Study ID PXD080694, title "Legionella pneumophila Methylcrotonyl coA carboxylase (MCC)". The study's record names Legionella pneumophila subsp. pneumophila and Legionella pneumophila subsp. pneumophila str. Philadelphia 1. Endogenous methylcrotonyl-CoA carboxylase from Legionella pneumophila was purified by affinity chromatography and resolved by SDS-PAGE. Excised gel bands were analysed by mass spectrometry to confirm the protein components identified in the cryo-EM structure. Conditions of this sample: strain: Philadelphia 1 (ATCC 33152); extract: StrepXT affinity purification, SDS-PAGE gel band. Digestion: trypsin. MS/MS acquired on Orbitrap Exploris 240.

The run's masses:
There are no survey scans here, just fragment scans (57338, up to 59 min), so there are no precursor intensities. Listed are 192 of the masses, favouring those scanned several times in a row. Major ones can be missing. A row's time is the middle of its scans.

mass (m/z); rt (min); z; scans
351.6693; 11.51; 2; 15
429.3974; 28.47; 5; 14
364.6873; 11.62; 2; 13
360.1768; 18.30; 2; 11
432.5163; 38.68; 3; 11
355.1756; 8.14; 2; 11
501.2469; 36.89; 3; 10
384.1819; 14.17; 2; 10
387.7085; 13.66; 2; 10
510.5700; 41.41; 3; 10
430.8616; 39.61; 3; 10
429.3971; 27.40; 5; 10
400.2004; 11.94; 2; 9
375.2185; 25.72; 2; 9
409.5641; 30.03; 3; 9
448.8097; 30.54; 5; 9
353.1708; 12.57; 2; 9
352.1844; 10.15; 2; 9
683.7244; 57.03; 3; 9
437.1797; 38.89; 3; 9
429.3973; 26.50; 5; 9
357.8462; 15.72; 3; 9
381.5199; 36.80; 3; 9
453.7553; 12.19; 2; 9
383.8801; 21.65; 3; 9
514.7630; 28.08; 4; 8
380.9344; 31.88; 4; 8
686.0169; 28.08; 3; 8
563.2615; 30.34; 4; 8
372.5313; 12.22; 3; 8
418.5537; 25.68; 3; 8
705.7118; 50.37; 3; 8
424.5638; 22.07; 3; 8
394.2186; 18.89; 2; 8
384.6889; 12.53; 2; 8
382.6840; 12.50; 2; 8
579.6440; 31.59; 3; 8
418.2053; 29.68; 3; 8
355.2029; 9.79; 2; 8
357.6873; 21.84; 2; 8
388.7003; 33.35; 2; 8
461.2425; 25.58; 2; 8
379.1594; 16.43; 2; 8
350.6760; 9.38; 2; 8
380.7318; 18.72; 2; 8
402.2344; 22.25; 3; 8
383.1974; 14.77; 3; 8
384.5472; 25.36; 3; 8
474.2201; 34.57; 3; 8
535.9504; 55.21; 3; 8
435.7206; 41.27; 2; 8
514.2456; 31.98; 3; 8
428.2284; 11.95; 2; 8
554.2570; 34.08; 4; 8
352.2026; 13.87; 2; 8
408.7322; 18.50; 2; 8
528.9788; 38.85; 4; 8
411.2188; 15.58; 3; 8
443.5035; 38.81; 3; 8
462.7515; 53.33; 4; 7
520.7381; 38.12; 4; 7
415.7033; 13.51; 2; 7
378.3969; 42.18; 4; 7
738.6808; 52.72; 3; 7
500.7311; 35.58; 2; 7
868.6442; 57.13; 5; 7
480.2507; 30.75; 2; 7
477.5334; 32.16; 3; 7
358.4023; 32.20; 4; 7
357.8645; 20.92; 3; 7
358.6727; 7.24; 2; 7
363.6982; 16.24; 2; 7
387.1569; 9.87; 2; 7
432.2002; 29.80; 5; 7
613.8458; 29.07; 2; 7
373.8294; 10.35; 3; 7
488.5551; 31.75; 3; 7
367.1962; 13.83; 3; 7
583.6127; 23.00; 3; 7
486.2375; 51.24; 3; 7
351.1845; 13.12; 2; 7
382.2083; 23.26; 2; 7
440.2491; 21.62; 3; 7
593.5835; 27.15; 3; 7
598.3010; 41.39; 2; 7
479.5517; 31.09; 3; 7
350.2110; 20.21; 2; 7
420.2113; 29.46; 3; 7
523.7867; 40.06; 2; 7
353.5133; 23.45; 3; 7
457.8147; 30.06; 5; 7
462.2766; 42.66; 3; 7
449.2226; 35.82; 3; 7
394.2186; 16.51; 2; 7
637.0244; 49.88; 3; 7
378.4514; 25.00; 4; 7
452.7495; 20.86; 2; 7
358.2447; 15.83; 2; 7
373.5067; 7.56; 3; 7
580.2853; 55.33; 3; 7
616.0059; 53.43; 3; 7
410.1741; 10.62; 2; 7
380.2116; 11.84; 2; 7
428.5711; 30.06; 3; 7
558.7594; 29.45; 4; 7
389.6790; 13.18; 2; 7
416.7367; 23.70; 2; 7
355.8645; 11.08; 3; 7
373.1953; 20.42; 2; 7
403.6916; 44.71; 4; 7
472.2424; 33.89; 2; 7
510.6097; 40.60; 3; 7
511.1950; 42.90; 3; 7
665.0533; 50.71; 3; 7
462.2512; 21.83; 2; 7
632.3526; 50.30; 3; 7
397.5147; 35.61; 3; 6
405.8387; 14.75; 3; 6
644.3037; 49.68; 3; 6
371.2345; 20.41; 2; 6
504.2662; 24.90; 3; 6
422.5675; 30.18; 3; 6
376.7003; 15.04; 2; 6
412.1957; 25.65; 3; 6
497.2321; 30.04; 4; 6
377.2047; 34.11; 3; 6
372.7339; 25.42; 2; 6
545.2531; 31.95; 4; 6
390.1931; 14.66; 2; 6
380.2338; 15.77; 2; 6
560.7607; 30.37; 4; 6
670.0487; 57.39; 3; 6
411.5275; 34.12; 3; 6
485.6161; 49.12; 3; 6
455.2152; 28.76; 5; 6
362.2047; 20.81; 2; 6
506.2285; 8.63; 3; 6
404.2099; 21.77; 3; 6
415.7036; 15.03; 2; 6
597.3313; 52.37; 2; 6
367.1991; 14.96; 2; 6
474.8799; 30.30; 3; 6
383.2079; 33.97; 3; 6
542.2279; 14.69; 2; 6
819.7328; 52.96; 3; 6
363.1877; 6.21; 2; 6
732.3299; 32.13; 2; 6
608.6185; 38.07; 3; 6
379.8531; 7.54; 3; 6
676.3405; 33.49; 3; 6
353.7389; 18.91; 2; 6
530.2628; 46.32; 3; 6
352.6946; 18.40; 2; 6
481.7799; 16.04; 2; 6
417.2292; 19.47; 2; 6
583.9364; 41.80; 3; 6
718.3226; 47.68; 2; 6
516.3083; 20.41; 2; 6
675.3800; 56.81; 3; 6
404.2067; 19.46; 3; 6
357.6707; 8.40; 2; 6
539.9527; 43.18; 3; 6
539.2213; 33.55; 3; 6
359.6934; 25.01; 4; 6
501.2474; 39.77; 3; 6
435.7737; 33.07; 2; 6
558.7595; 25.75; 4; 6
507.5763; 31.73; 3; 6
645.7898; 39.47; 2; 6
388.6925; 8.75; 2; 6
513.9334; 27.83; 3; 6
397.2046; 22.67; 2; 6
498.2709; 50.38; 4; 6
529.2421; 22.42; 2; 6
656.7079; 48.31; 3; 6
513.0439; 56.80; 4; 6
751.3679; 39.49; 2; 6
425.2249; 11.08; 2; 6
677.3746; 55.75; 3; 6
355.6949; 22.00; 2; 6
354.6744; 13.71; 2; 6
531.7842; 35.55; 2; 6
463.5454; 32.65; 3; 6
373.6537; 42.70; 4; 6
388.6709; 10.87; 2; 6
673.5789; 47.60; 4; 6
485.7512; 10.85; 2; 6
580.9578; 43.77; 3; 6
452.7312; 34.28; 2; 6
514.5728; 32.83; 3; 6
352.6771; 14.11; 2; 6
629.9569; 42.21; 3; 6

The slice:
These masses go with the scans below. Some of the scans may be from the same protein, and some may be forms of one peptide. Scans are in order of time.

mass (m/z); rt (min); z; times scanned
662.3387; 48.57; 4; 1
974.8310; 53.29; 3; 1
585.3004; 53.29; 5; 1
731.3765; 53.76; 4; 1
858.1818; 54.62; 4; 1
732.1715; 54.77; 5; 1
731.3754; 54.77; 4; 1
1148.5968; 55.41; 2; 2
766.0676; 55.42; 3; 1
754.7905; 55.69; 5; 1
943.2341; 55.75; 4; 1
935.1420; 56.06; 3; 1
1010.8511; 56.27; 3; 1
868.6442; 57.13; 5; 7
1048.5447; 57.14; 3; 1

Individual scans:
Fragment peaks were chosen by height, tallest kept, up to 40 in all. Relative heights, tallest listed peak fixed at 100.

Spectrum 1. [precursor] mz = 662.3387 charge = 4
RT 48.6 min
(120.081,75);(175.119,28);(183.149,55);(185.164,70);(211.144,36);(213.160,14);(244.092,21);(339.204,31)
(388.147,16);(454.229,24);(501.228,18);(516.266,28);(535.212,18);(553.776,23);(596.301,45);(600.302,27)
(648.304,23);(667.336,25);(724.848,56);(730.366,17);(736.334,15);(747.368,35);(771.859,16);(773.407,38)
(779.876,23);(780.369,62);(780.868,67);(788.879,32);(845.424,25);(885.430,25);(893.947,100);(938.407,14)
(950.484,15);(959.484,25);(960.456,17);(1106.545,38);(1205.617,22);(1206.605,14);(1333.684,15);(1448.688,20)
Matched peaks:
120.08: imm(F)
175.12: y1
183.15: internal LP-CO
185.16: a2
211.14: internal LP
213.16: b2
244.09: internal QD
339.20: internal PLQ
454.23: b5-H2O
516.27: y4
553.78: y9++
596.30: y15+++
600.30: b7
667.34: y11++
724.85: y12++
747.37: b8
773.41: y6
779.88: y13-H2O++
780.37: y13-NH3++
780.87: y13-NH3++ isotope
788.88: y13++
845.42: y14++
885.43: y15-NH3++
893.95: y15++
950.48: y16++
959.48: y8
1106.55: y9
1205.62: y10
1333.68: y11
1448.69: y12
First choice: LVDSGGAFLPLQDQVFADKEHFGR
Certainty: 99%
Protein: Propionyl CoA carboxylase beta subunit (lpg1827, Q5ZUH1)

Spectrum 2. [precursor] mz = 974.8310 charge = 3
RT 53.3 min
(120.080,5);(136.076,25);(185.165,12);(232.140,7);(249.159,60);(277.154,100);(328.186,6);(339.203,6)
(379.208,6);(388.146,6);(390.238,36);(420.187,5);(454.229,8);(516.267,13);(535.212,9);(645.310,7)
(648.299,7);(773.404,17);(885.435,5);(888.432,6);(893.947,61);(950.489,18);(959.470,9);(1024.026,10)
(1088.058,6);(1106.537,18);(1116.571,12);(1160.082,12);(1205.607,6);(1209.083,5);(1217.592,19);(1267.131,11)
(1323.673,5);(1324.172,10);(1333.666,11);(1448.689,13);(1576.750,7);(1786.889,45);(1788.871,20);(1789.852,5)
Against scan 1, the neutral mass is about 276.15 Da heavier. Shared peaks include scan 1's y6, y8, y9, y10, y11, y12, y15++ and y16++.
Matched peaks:
120.08: imm(F)
136.08: imm(Y)
232.14: y2
249.16: a2
277.15: b2
328.19: internal LVD
339.20: internal PLQ
379.21: y3
390.24: b3
454.23: internal PLQD
516.27: y4
645.31: y5
773.40: y6
885.44: y15-NH3++
888.43: y7
893.95: y15++
950.49: y16++
959.47: y8
1024.03: y17++
1088.06: y19++
1106.54: y9
1116.57: y20++
1160.08: y21++
1205.61: y10
1209.08: y22-NH3++
1217.59: y22++
1267.13: y23++
1323.67: y24++
1324.17: y24++ isotope
1333.67: y11
1448.69: y12
1576.75: y13
1786.89: y15
First choice: IYLVDSGGAFLPLQDQVFADKEHFGR
Certainty: 99%
Protein: Propionyl CoA carboxylase beta subunit (lpg1827, Q5ZUH1)

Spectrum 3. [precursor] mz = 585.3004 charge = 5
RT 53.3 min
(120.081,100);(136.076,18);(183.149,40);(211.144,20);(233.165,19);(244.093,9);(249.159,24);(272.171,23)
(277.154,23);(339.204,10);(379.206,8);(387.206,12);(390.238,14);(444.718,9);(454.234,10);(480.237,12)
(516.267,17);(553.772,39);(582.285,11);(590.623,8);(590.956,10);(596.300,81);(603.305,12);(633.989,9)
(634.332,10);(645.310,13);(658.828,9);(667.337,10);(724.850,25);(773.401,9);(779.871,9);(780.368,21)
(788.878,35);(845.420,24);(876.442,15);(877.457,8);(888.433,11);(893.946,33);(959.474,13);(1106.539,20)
The same neutral mass as scan 2, at another charge and at about the same time. Recurring here: scan 2's y3, y4, y5, y6, y7, y8, y9 and y15++.
Matched peaks:
120.08: imm(F)
136.08: imm(Y)
183.15: internal LP-CO
211.14: internal LP
244.09: internal QD
249.16: a2
277.15: b2
339.20: internal PLQ
379.21: y3
387.21: y6++
390.24: b3
444.72: y7++
480.24: y8++
516.27: y4
553.77: y9++
582.29: internal PLQDQ
596.30: y15+++
603.31: y10++
633.99: y16+++
645.31: y5
658.83: y11-NH3++
667.34: y11++
724.85: y12++
773.40: y6
779.87: y13-H2O++
780.37: y13-NH3++
788.88: y13++
845.42: y14++
876.44: b9
888.43: y7
893.95: y15++
959.47: y8
1106.54: y9
First choice: IYLVDSGGAFLPLQDQVFADKEHFGR
Certainty: 99%
Protein: Propionyl CoA carboxylase beta subunit (lpg1827, Q5ZUH1)

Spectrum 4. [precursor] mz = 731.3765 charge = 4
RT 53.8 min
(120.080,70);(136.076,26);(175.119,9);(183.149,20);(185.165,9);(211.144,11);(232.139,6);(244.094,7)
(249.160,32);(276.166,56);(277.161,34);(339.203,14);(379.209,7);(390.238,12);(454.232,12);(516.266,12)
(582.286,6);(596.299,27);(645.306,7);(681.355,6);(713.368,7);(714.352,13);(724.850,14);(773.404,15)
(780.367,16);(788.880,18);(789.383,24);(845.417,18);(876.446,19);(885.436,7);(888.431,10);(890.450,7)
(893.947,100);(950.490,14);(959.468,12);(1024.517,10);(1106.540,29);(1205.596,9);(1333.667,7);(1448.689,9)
Same neutral mass as scan 2, at another charge and at about the same time. Shared peaks include scan 2's y7, y8, y9, y10, y11, y12, y15++ and y16++.
Matched peaks:
120.08: imm(F)
136.08: imm(Y)
175.12: y1
183.15: internal LP-CO
211.14: internal LP
232.14: y2
244.09: internal QD
249.16: a2
339.20: internal PLQ
379.21: y3
390.24: b3
454.23: internal PLQD
516.27: y4
582.29: internal PLQDQ
596.30: y15+++
645.31: y5
681.36: internal PLQDQV
724.85: y12++
773.40: y6
780.37: y13-NH3++
788.88: y13++
789.38: y13++ isotope
845.42: y14++
876.45: b9
885.44: y15-NH3++
888.43: y7
893.95: y15++
950.49: y16++
959.47: y8
1106.54: y9
1205.60: y10
1333.67: y11
1448.69: y12
First choice: IYLVDSGGAFLPLQDQVFADKEHFGR
Certainty: 99%
Protein: Propionyl CoA carboxylase beta subunit (lpg1827, Q5ZUH1)

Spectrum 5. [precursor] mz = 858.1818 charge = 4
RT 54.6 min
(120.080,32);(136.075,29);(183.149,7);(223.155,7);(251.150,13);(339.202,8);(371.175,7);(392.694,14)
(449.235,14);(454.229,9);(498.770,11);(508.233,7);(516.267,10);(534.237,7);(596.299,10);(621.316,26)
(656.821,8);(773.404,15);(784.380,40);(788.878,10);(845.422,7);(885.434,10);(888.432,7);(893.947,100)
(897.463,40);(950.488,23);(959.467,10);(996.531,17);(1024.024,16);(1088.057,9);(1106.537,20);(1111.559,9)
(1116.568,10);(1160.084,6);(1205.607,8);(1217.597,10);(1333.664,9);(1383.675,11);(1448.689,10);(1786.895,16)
Relative to scan 4, the neutral mass is about 507.22 Da heavier. Shared peaks include scan 4's y10, y11, y12, y13++, y14++, y15++, y15+++ and y16++. Shifted by that mass: that scan's b3 to 897.46 (b7 here), b9 to 1383.68 (b13 here).
Matched peaks:
120.08: imm(F)
136.08: imm(Y)
223.16: a2
251.15: b2
339.20: internal PLQ
371.18: internal LPC[Carbamidomethyl]
392.69: b6++
449.24: b7++
454.23: internal PLQD
498.77: b8++
508.23: b4
516.27: y4
534.24: internal PC[Carbamidomethyl]IY
596.30: y15+++
621.32: b5
656.82: b12++
773.40: y6
784.38: b6
788.88: y13++
845.42: y14++
885.43: y15-NH3++
888.43: y7
893.95: y15++
897.46: b7
950.49: y16++
959.47: y8
996.53: b8
1024.02: y17++
1088.06: y19++
1106.54: y9
1111.56: b9
1116.57: y20++
1160.08: y21++
1205.61: y10
1217.60: y22++
1333.66: y11
1383.68: b13
1448.69: y12
1786.90: y15
First choice: HLPC[Carbamidomethyl]IYLVDSGGAFLPLQDQVFADKEHFGR
Certainty: 99%
Protein: Propionyl CoA carboxylase beta subunit (lpg1827, Q5ZUH1)

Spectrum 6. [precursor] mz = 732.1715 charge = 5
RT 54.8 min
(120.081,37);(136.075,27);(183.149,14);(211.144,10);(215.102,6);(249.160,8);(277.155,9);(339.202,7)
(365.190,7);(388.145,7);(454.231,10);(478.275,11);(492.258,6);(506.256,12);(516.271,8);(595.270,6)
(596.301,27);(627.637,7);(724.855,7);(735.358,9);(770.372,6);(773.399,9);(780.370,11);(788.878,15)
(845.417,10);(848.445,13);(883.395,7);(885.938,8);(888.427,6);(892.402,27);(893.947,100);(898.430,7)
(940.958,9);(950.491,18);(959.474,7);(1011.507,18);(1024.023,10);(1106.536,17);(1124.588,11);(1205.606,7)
Compared with scan 5, this peptide measures about 227.12 Da heavier. The peaks in common include scan 5's y9, y10, y13++, y14++, y15++, y15+++, y16++ and y17++. Shifted by that mass, divided by the ion's charge: that scan's b2 to 478.28 (b4 here), b4 to 735.36 (b6 here), b5 to 848.45 (b7 here), b6 to 1011.51 (b8 here), b6++ to 506.26 (b8++ here).
Matched peaks:
120.08: imm(F)
136.08: imm(Y)
183.15: internal LP-CO
211.14: internal LP
215.10: internal VD
249.16: internal IY-CO
277.16: internal IY
339.20: internal PLQ
365.19: b3
454.23: internal PLQD
478.28: b4
506.26: b8++
516.27: y4
596.30: y15+++
724.86: y12++
735.36: b6
770.37: b14++
773.40: y6
780.37: y13-NH3++
788.88: y13++
845.42: y14++
848.45: b7
888.43: y7
893.95: y15++
950.49: y16++
959.47: y8
1011.51: b8
1024.02: y17++
1106.54: y9
1124.59: b9
1205.61: y10
First choice: INHLPC[Carbamidomethyl]IYLVDSGGAFLPLQDQVFADKEHFGR
Certainty: 99%
Protein: Propionyl CoA carboxylase beta subunit (lpg1827, Q5ZUH1)

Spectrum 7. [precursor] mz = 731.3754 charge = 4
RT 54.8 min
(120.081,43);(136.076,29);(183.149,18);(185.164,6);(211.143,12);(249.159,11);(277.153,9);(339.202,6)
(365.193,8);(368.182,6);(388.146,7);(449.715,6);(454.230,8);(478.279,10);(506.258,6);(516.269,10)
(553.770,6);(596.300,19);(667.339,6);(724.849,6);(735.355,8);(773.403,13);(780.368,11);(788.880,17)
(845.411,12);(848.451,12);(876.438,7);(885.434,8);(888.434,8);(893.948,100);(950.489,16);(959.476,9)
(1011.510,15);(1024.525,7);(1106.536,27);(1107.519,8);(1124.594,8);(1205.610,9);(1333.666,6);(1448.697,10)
The same neutral mass as scan 2, in a different charge state. Recurring here: that scan's y7, y8, y9, y10, y11, y12, y15++ and y16++.
Matched peaks:
120.08: imm(F)
136.08: imm(Y)
183.15: internal LP-CO
211.14: internal LP
249.16: a2
277.15: b2
339.20: internal PLQ
454.23: internal PLQD
516.27: y4
553.77: y9++
596.30: y15+++
667.34: y11++
724.85: y12++
773.40: y6
780.37: y13-NH3++
788.88: y13++
845.41: y14++
848.45: a9
876.44: b9
885.43: y15-NH3++
888.43: y7
893.95: y15++
950.49: y16++
959.48: y8
1106.54: y9
1205.61: y10
1333.67: y11
1448.70: y12
First choice: IYLVDSGGAFLPLQDQVFADKEHFGR
Certainty: 99%
Protein: Propionyl CoA carboxylase beta subunit (lpg1827, Q5ZUH1)

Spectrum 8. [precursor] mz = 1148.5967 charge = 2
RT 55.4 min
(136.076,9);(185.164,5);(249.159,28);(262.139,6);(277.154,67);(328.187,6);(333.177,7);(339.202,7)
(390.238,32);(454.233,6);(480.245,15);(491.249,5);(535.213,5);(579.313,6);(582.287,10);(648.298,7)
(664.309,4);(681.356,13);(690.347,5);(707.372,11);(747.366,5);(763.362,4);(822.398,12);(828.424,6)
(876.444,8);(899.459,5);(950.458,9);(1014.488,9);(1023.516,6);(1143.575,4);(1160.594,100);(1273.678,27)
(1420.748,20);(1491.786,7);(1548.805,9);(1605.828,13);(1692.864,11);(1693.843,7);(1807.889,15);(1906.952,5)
Compared with scan 3, this peptide measures about 626.29 Da lighter. Recurring here: that scan's b2, b3 and b9. Moved by the same mass: scan 3's y7 to 262.14 (y2 here), y9 to 480.25 (y4 here).
Matched peaks:
136.08: imm(Y)
249.16: a2
262.14: y2
277.15: b2
328.19: internal LVD
333.18: y3
339.20: internal PLQ
390.24: b3
454.23: internal PLQD
480.25: y4
491.25: internal YLVD
579.31: y5
582.29: internal PLQDQ
681.36: internal PLQDQV
690.35: y6-NH3
707.37: y6
822.40: y7
876.44: b9
950.46: y8
1023.52: b10
1143.58: y10-NH3
1160.59: y10
1273.68: y11
1420.75: y12
1491.79: y13
1548.81: y14
1605.83: y15
1692.86: y16
1807.89: y17
1906.95: y18
First choice: IYLVDSGGAFLPLQDQVFADK
Certainty: 99%
Protein: Propionyl CoA carboxylase beta subunit (lpg1827, Q5ZUH1)

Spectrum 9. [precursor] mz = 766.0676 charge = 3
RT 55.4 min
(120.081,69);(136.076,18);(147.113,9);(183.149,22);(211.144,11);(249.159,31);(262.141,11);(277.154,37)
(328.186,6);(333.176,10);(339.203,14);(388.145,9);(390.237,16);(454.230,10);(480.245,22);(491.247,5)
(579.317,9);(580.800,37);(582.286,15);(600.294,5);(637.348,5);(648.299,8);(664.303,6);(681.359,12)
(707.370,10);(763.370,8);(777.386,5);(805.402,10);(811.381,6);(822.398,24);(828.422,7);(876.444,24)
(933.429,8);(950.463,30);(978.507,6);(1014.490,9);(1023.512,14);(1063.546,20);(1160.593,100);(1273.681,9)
The same neutral mass as scan 8, at another charge and at about the same time. Shared peaks include that scan's y3, y4, y5, y6, y7, y8, y10 and y11.
Matched peaks:
120.08: imm(F)
136.08: imm(Y)
147.11: y1
183.15: internal LP-CO
211.14: internal LP
249.16: a2
262.14: y2
277.15: b2
328.19: internal LVD
333.18: y3
339.20: internal PLQ
390.24: b3
454.23: internal PLQD
480.25: y4
491.25: internal YLVD
579.32: y5
580.80: y10++
582.29: internal PLQDQ
637.35: y11++
681.36: internal PLQDQV
707.37: y6
805.40: b8
822.40: y7
876.44: b9
933.43: y8-NH3
950.46: y8
1023.51: b10
1063.55: y9
1160.59: y10
1273.68: y11
First choice: IYLVDSGGAFLPLQDQVFADK
Certainty: 99%
Protein: Propionyl CoA carboxylase beta subunit (lpg1827, Q5ZUH1)

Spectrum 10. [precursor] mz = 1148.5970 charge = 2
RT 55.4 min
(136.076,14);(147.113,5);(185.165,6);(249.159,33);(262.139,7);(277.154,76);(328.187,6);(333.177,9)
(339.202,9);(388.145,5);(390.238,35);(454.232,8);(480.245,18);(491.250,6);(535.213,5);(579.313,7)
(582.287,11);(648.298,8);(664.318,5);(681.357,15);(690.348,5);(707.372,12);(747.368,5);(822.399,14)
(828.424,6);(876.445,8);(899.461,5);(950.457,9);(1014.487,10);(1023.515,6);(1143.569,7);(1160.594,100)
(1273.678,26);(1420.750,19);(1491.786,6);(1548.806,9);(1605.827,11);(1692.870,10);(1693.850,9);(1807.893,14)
The same precursor as scan 8 and at about the same time. The peaks in common include that scan's y10, y11, y12, y13, y14, y15, y16 and y17.
Matched peaks:
136.08: imm(Y)
147.11: y1
249.16: a2
262.14: y2
277.15: b2
328.19: internal LVD
333.18: y3
339.20: internal PLQ
390.24: b3
454.23: internal PLQD
480.25: y4
491.25: internal YLVD
579.31: y5
582.29: internal PLQDQ
681.36: internal PLQDQV
690.35: y6-NH3
707.37: y6
822.40: y7
876.45: b9
950.46: y8
1023.52: b10
1143.57: y10-NH3
1160.59: y10
1273.68: y11
1420.75: y12
1491.79: y13
1548.81: y14
1605.83: y15
1692.87: y16
1807.89: y17
First choice: IYLVDSGGAFLPLQDQVFADK
Certainty: 99%
Protein: Propionyl CoA carboxylase beta subunit (lpg1827, Q5ZUH1)

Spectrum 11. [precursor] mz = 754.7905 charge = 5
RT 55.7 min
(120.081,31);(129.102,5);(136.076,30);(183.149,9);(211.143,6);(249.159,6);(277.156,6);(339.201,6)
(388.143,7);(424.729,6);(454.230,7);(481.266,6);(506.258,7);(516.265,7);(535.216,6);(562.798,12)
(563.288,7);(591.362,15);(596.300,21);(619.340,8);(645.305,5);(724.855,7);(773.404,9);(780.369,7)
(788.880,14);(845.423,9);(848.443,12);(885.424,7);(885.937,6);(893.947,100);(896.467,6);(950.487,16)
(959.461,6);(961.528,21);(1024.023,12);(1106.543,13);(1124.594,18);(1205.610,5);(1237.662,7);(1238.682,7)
Against scan 6, the neutral mass is about 113.09 Da heavier. The peaks in common include scan 6's y10, y12++, y13++, y14++, y15++, y15+++, y16++ and y17++. Moved by the same mass, divided by the ion's charge: scan 6's b4 to 591.36 (b5 here), b6 to 848.44 (b7 here), b7 to 961.53 (b8 here), b8 to 1124.59 (b9 here), b8++ to 562.80 (b9++ here).
Matched peaks:
120.08: imm(F)
136.08: imm(Y)
183.15: internal LP-CO
211.14: internal LP
249.16: internal IY-CO
277.16: internal IY
339.20: internal PLQ
424.73: b7++
454.23: internal PLQD
481.27: b8++
516.27: y4
562.80: b9++
591.36: b5
596.30: y15+++
619.34: b10++
645.31: y5
724.86: y12++
773.40: y6
780.37: y13-NH3++
788.88: y13++
845.42: y14++
848.44: b7
885.42: y15-NH3++
893.95: y15++
950.49: y16++
959.46: y8
961.53: b8
1024.02: y17++
1106.54: y9
1124.59: b9
1205.61: y10
1237.66: b10
First choice: LINHLPC[Carbamidomethyl]IYLVDSGGAFLPLQDQVFADKEHFGR
Certainty: 99%
Protein: Propionyl CoA carboxylase beta subunit (lpg1827, Q5ZUH1)

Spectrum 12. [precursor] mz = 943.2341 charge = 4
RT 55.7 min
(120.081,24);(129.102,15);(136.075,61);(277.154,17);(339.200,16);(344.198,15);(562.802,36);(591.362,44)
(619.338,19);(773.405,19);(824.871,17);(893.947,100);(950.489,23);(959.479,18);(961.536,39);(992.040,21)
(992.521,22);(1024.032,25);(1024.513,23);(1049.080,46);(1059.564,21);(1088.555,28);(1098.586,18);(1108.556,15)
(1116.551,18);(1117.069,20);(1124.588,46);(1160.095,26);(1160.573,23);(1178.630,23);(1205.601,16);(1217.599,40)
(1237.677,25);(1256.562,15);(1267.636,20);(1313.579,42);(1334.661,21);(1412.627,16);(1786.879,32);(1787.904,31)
The same neutral mass as scan 11, at another charge and at about the same time. Recurring here: that scan's b10, b10++, y6, y8, y10, y15++, y16++ and y17++.
Matched peaks:
120.08: imm(F)
136.08: imm(Y)
277.15: internal IY
339.20: internal PLQ
562.80: b9++
591.36: b5
619.34: b10++
773.41: y6
893.95: y15++
950.49: y16++
959.48: y8
961.54: b8
992.52: b18++
1024.03: y17++
1116.55: y20++
1124.59: b9
1160.10: y21++
1205.60: y10
1217.60: y22++
1237.68: b10
1786.88: y15
First choice: LINHLPC[Carbamidomethyl]IYLVDSGGAFLPLQDQVFADKEHFGR
Certainty: 90%
Protein: Propionyl CoA carboxylase beta subunit (lpg1827, Q5ZUH1)

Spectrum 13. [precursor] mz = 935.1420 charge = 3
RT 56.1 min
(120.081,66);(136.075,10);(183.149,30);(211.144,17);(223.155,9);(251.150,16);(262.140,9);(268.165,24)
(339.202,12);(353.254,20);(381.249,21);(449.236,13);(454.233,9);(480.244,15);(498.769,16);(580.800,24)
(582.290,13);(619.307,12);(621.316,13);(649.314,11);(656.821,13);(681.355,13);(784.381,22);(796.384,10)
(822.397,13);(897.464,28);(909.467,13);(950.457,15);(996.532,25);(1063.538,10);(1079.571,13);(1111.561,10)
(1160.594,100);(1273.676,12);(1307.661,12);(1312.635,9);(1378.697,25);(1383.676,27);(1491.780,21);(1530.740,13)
Relative to scan 9, the neutral mass is about 507.22 Da heavier. Recurring here: scan 9's y2, y4, y7, y8, y9, y10, y10++ and y11. Moved by the same mass: that scan's b2 to 784.38 (b6 here), b3 to 897.46 (b7 here), b8 to 1312.64 (b12 here), b9 to 1383.68 (b13 here), b10 to 1530.74 (b14 here).
Matched peaks:
120.08: imm(F)
136.08: imm(Y)
183.15: internal LP-CO
211.14: internal LP
223.16: a2
251.15: b2
262.14: y2
339.20: internal PLQ
449.24: b7++
454.23: internal PLQD
480.24: y4
498.77: b8++
580.80: y10++
582.29: internal PLQDQ
619.31: b11-H2O++
621.32: b5
656.82: b12++
681.36: internal PLQDQV
784.38: b6
822.40: y7
897.46: b7
950.46: y8
996.53: b8
1063.54: y9
1111.56: b9
1160.59: y10
1273.68: y11
1312.64: b12
1383.68: b13
1491.78: y13
1530.74: b14
First choice: HLPC[Carbamidomethyl]IYLVDSGGAFLPLQDQVFADK
Certainty: 99%
Protein: Propionyl CoA carboxylase beta subunit (lpg1827, Q5ZUH1)

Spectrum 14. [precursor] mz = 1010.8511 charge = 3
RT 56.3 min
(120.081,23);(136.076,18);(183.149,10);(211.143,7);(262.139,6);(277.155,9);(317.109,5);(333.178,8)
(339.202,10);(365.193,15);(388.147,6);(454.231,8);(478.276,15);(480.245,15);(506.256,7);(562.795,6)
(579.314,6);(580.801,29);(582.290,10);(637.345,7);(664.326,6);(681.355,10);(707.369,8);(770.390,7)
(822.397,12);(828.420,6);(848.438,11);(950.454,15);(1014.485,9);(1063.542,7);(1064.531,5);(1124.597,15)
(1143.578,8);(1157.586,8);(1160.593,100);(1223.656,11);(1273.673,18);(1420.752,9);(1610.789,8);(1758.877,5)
Compared with scan 13, the neutral mass is about 227.13 Da heavier. Shared peaks include that scan's y2, y4, y7, y8, y9, y10, y10++ and y11. Shifted by that mass, divided by the ion's charge: that scan's b2 to 478.28 (b4 here), b5 to 848.44 (b7 here), b7 to 1124.60 (b9 here), b7++ to 562.80 (b9++ here), b8 to 1223.66 (b10 here).
Matched peaks:
120.08: imm(F)
136.08: imm(Y)
183.15: internal LP-CO
211.14: internal LP
262.14: y2
277.16: internal IY
317.11: internal DSGG
333.18: y3
339.20: internal PLQ
365.19: b3
454.23: internal PLQD
478.28: b4
480.25: y4
506.26: b8++
562.80: b9++
579.31: y5
580.80: y10++
582.29: internal PLQDQ
637.35: y11++
681.36: internal PLQDQV
707.37: y6
770.39: b14++
822.40: y7
848.44: b7
950.45: y8
1063.54: y9
1124.60: b9
1143.58: y10-NH3
1160.59: y10
1223.66: b10
1273.67: y11
1420.75: y12
1610.79: b15
First choice: INHLPC[Carbamidomethyl]IYLVDSGGAFLPLQDQVFADK
Certainty: 99%
Protein: Propionyl CoA carboxylase beta subunit (lpg1827, Q5ZUH1)

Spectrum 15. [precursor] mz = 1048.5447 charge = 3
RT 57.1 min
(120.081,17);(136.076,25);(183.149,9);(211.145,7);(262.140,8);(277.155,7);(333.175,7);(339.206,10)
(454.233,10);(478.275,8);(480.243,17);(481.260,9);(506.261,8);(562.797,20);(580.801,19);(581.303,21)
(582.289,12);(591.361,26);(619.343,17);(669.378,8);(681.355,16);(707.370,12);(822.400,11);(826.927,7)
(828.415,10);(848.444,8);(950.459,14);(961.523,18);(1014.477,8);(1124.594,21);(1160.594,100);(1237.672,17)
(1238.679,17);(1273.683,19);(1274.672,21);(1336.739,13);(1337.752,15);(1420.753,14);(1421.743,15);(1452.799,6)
Compared with scan 14, the neutral mass is about 113.08 Da heavier. The peaks in common include that scan's y4, y6, y7, y8, y10, y10++, y11 and y12. Moved by the same mass, divided by the ion's charge: scan 14's b3 to 478.28 (b4 here), b4 to 591.36 (b5 here), b7 to 961.52 (b8 here), b8++ to 562.80 (b9++ here), b9 to 1237.67 (b10 here).
Matched peaks:
120.08: imm(F)
136.08: imm(Y)
183.15: internal LP-CO
211.15: internal LP
262.14: y2
277.16: internal IY
333.18: y3
478.28: b4
480.24: y4
481.26: b8++
562.80: b9++
580.80: y10++
581.30: y10++ isotope
582.29: internal PLQDQ
591.36: b5
619.34: b10++
681.36: internal PLQDQV
707.37: y6
822.40: y7
826.93: b15++
848.44: b7
950.46: y8
961.52: b8
1124.59: b9
1160.59: y10
1237.67: b10
1238.68: b10 isotope
1273.68: y11
1336.74: b11
1337.75: b11 isotope
1420.75: y12
First choice: LINHLPC[Carbamidomethyl]IYLVDSGGAFLPLQDQVFADK
Certainty: 99%
Protein: Propionyl CoA carboxylase beta subunit (lpg1827, Q5ZUH1)

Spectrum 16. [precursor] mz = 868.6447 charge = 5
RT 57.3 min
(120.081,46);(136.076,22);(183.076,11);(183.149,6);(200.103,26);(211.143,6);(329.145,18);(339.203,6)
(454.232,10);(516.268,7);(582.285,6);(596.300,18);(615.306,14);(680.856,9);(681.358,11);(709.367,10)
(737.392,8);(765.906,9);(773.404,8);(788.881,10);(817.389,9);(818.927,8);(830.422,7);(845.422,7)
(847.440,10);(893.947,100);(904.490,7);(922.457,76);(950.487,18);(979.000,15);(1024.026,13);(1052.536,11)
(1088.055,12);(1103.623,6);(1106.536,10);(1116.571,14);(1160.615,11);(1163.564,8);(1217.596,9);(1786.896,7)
Matched peaks: no assignments
First choice: no confident match

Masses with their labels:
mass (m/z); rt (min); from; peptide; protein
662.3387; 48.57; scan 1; LVDSGGAFLPLQDQVFADKEHFGR; Propionyl CoA carboxylase beta subunit (Q5ZUH1)
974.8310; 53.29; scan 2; IYLVDSGGAFLPLQDQVFADKEHFGR; Propionyl CoA carboxylase beta subunit (Q5ZUH1)
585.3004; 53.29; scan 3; IYLVDSGGAFLPLQDQVFADKEHFGR; Propionyl CoA carboxylase beta subunit (Q5ZUH1)
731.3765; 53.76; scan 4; IYLVDSGGAFLPLQDQVFADKEHFGR; Propionyl CoA carboxylase beta subunit (Q5ZUH1)
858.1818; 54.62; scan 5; HLPC[Carbamidomethyl]IYLVDSGGAFLPLQDQVFADKEHFGR; Propionyl CoA carboxylase beta subunit (Q5ZUH1)
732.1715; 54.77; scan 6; INHLPC[Carbamidomethyl]IYLVDSGGAFLPLQDQVFADKEHFGR; Propionyl CoA carboxylase beta subunit (Q5ZUH1)
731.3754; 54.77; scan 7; IYLVDSGGAFLPLQDQVFADKEHFGR; Propionyl CoA carboxylase beta subunit (Q5ZUH1)
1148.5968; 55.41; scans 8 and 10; IYLVDSGGAFLPLQDQVFADK; Propionyl CoA carboxylase beta subunit (Q5ZUH1)
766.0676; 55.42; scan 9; IYLVDSGGAFLPLQDQVFADK; Propionyl CoA carboxylase beta subunit (Q5ZUH1)
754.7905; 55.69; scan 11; LINHLPC[Carbamidomethyl]IYLVDSGGAFLPLQDQVFADKEHFGR; Propionyl CoA carboxylase beta subunit (Q5ZUH1)
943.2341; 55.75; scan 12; LINHLPC[Carbamidomethyl]IYLVDSGGAFLPLQDQVFADKEHFGR; Propionyl CoA carboxylase beta subunit (Q5ZUH1)
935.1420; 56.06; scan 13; HLPC[Carbamidomethyl]IYLVDSGGAFLPLQDQVFADK; Propionyl CoA carboxylase beta subunit (Q5ZUH1)
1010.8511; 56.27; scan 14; INHLPC[Carbamidomethyl]IYLVDSGGAFLPLQDQVFADK; Propionyl CoA carboxylase beta subunit (Q5ZUH1)
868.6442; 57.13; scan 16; unassigned; -
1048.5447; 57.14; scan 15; LINHLPC[Carbamidomethyl]IYLVDSGGAFLPLQDQVFADK; Propionyl CoA carboxylase beta subunit (Q5ZUH1)

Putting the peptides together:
- Scans 1, 2, 3, 4, 5, 6, 7, 8, 9, 10, 11, 12, 13, 14 and 15: 9 peptides of Propionyl CoA carboxylase beta subunit (lpg1827, Q5ZUH1). These scans cover residues 133-165 of its 535 residues.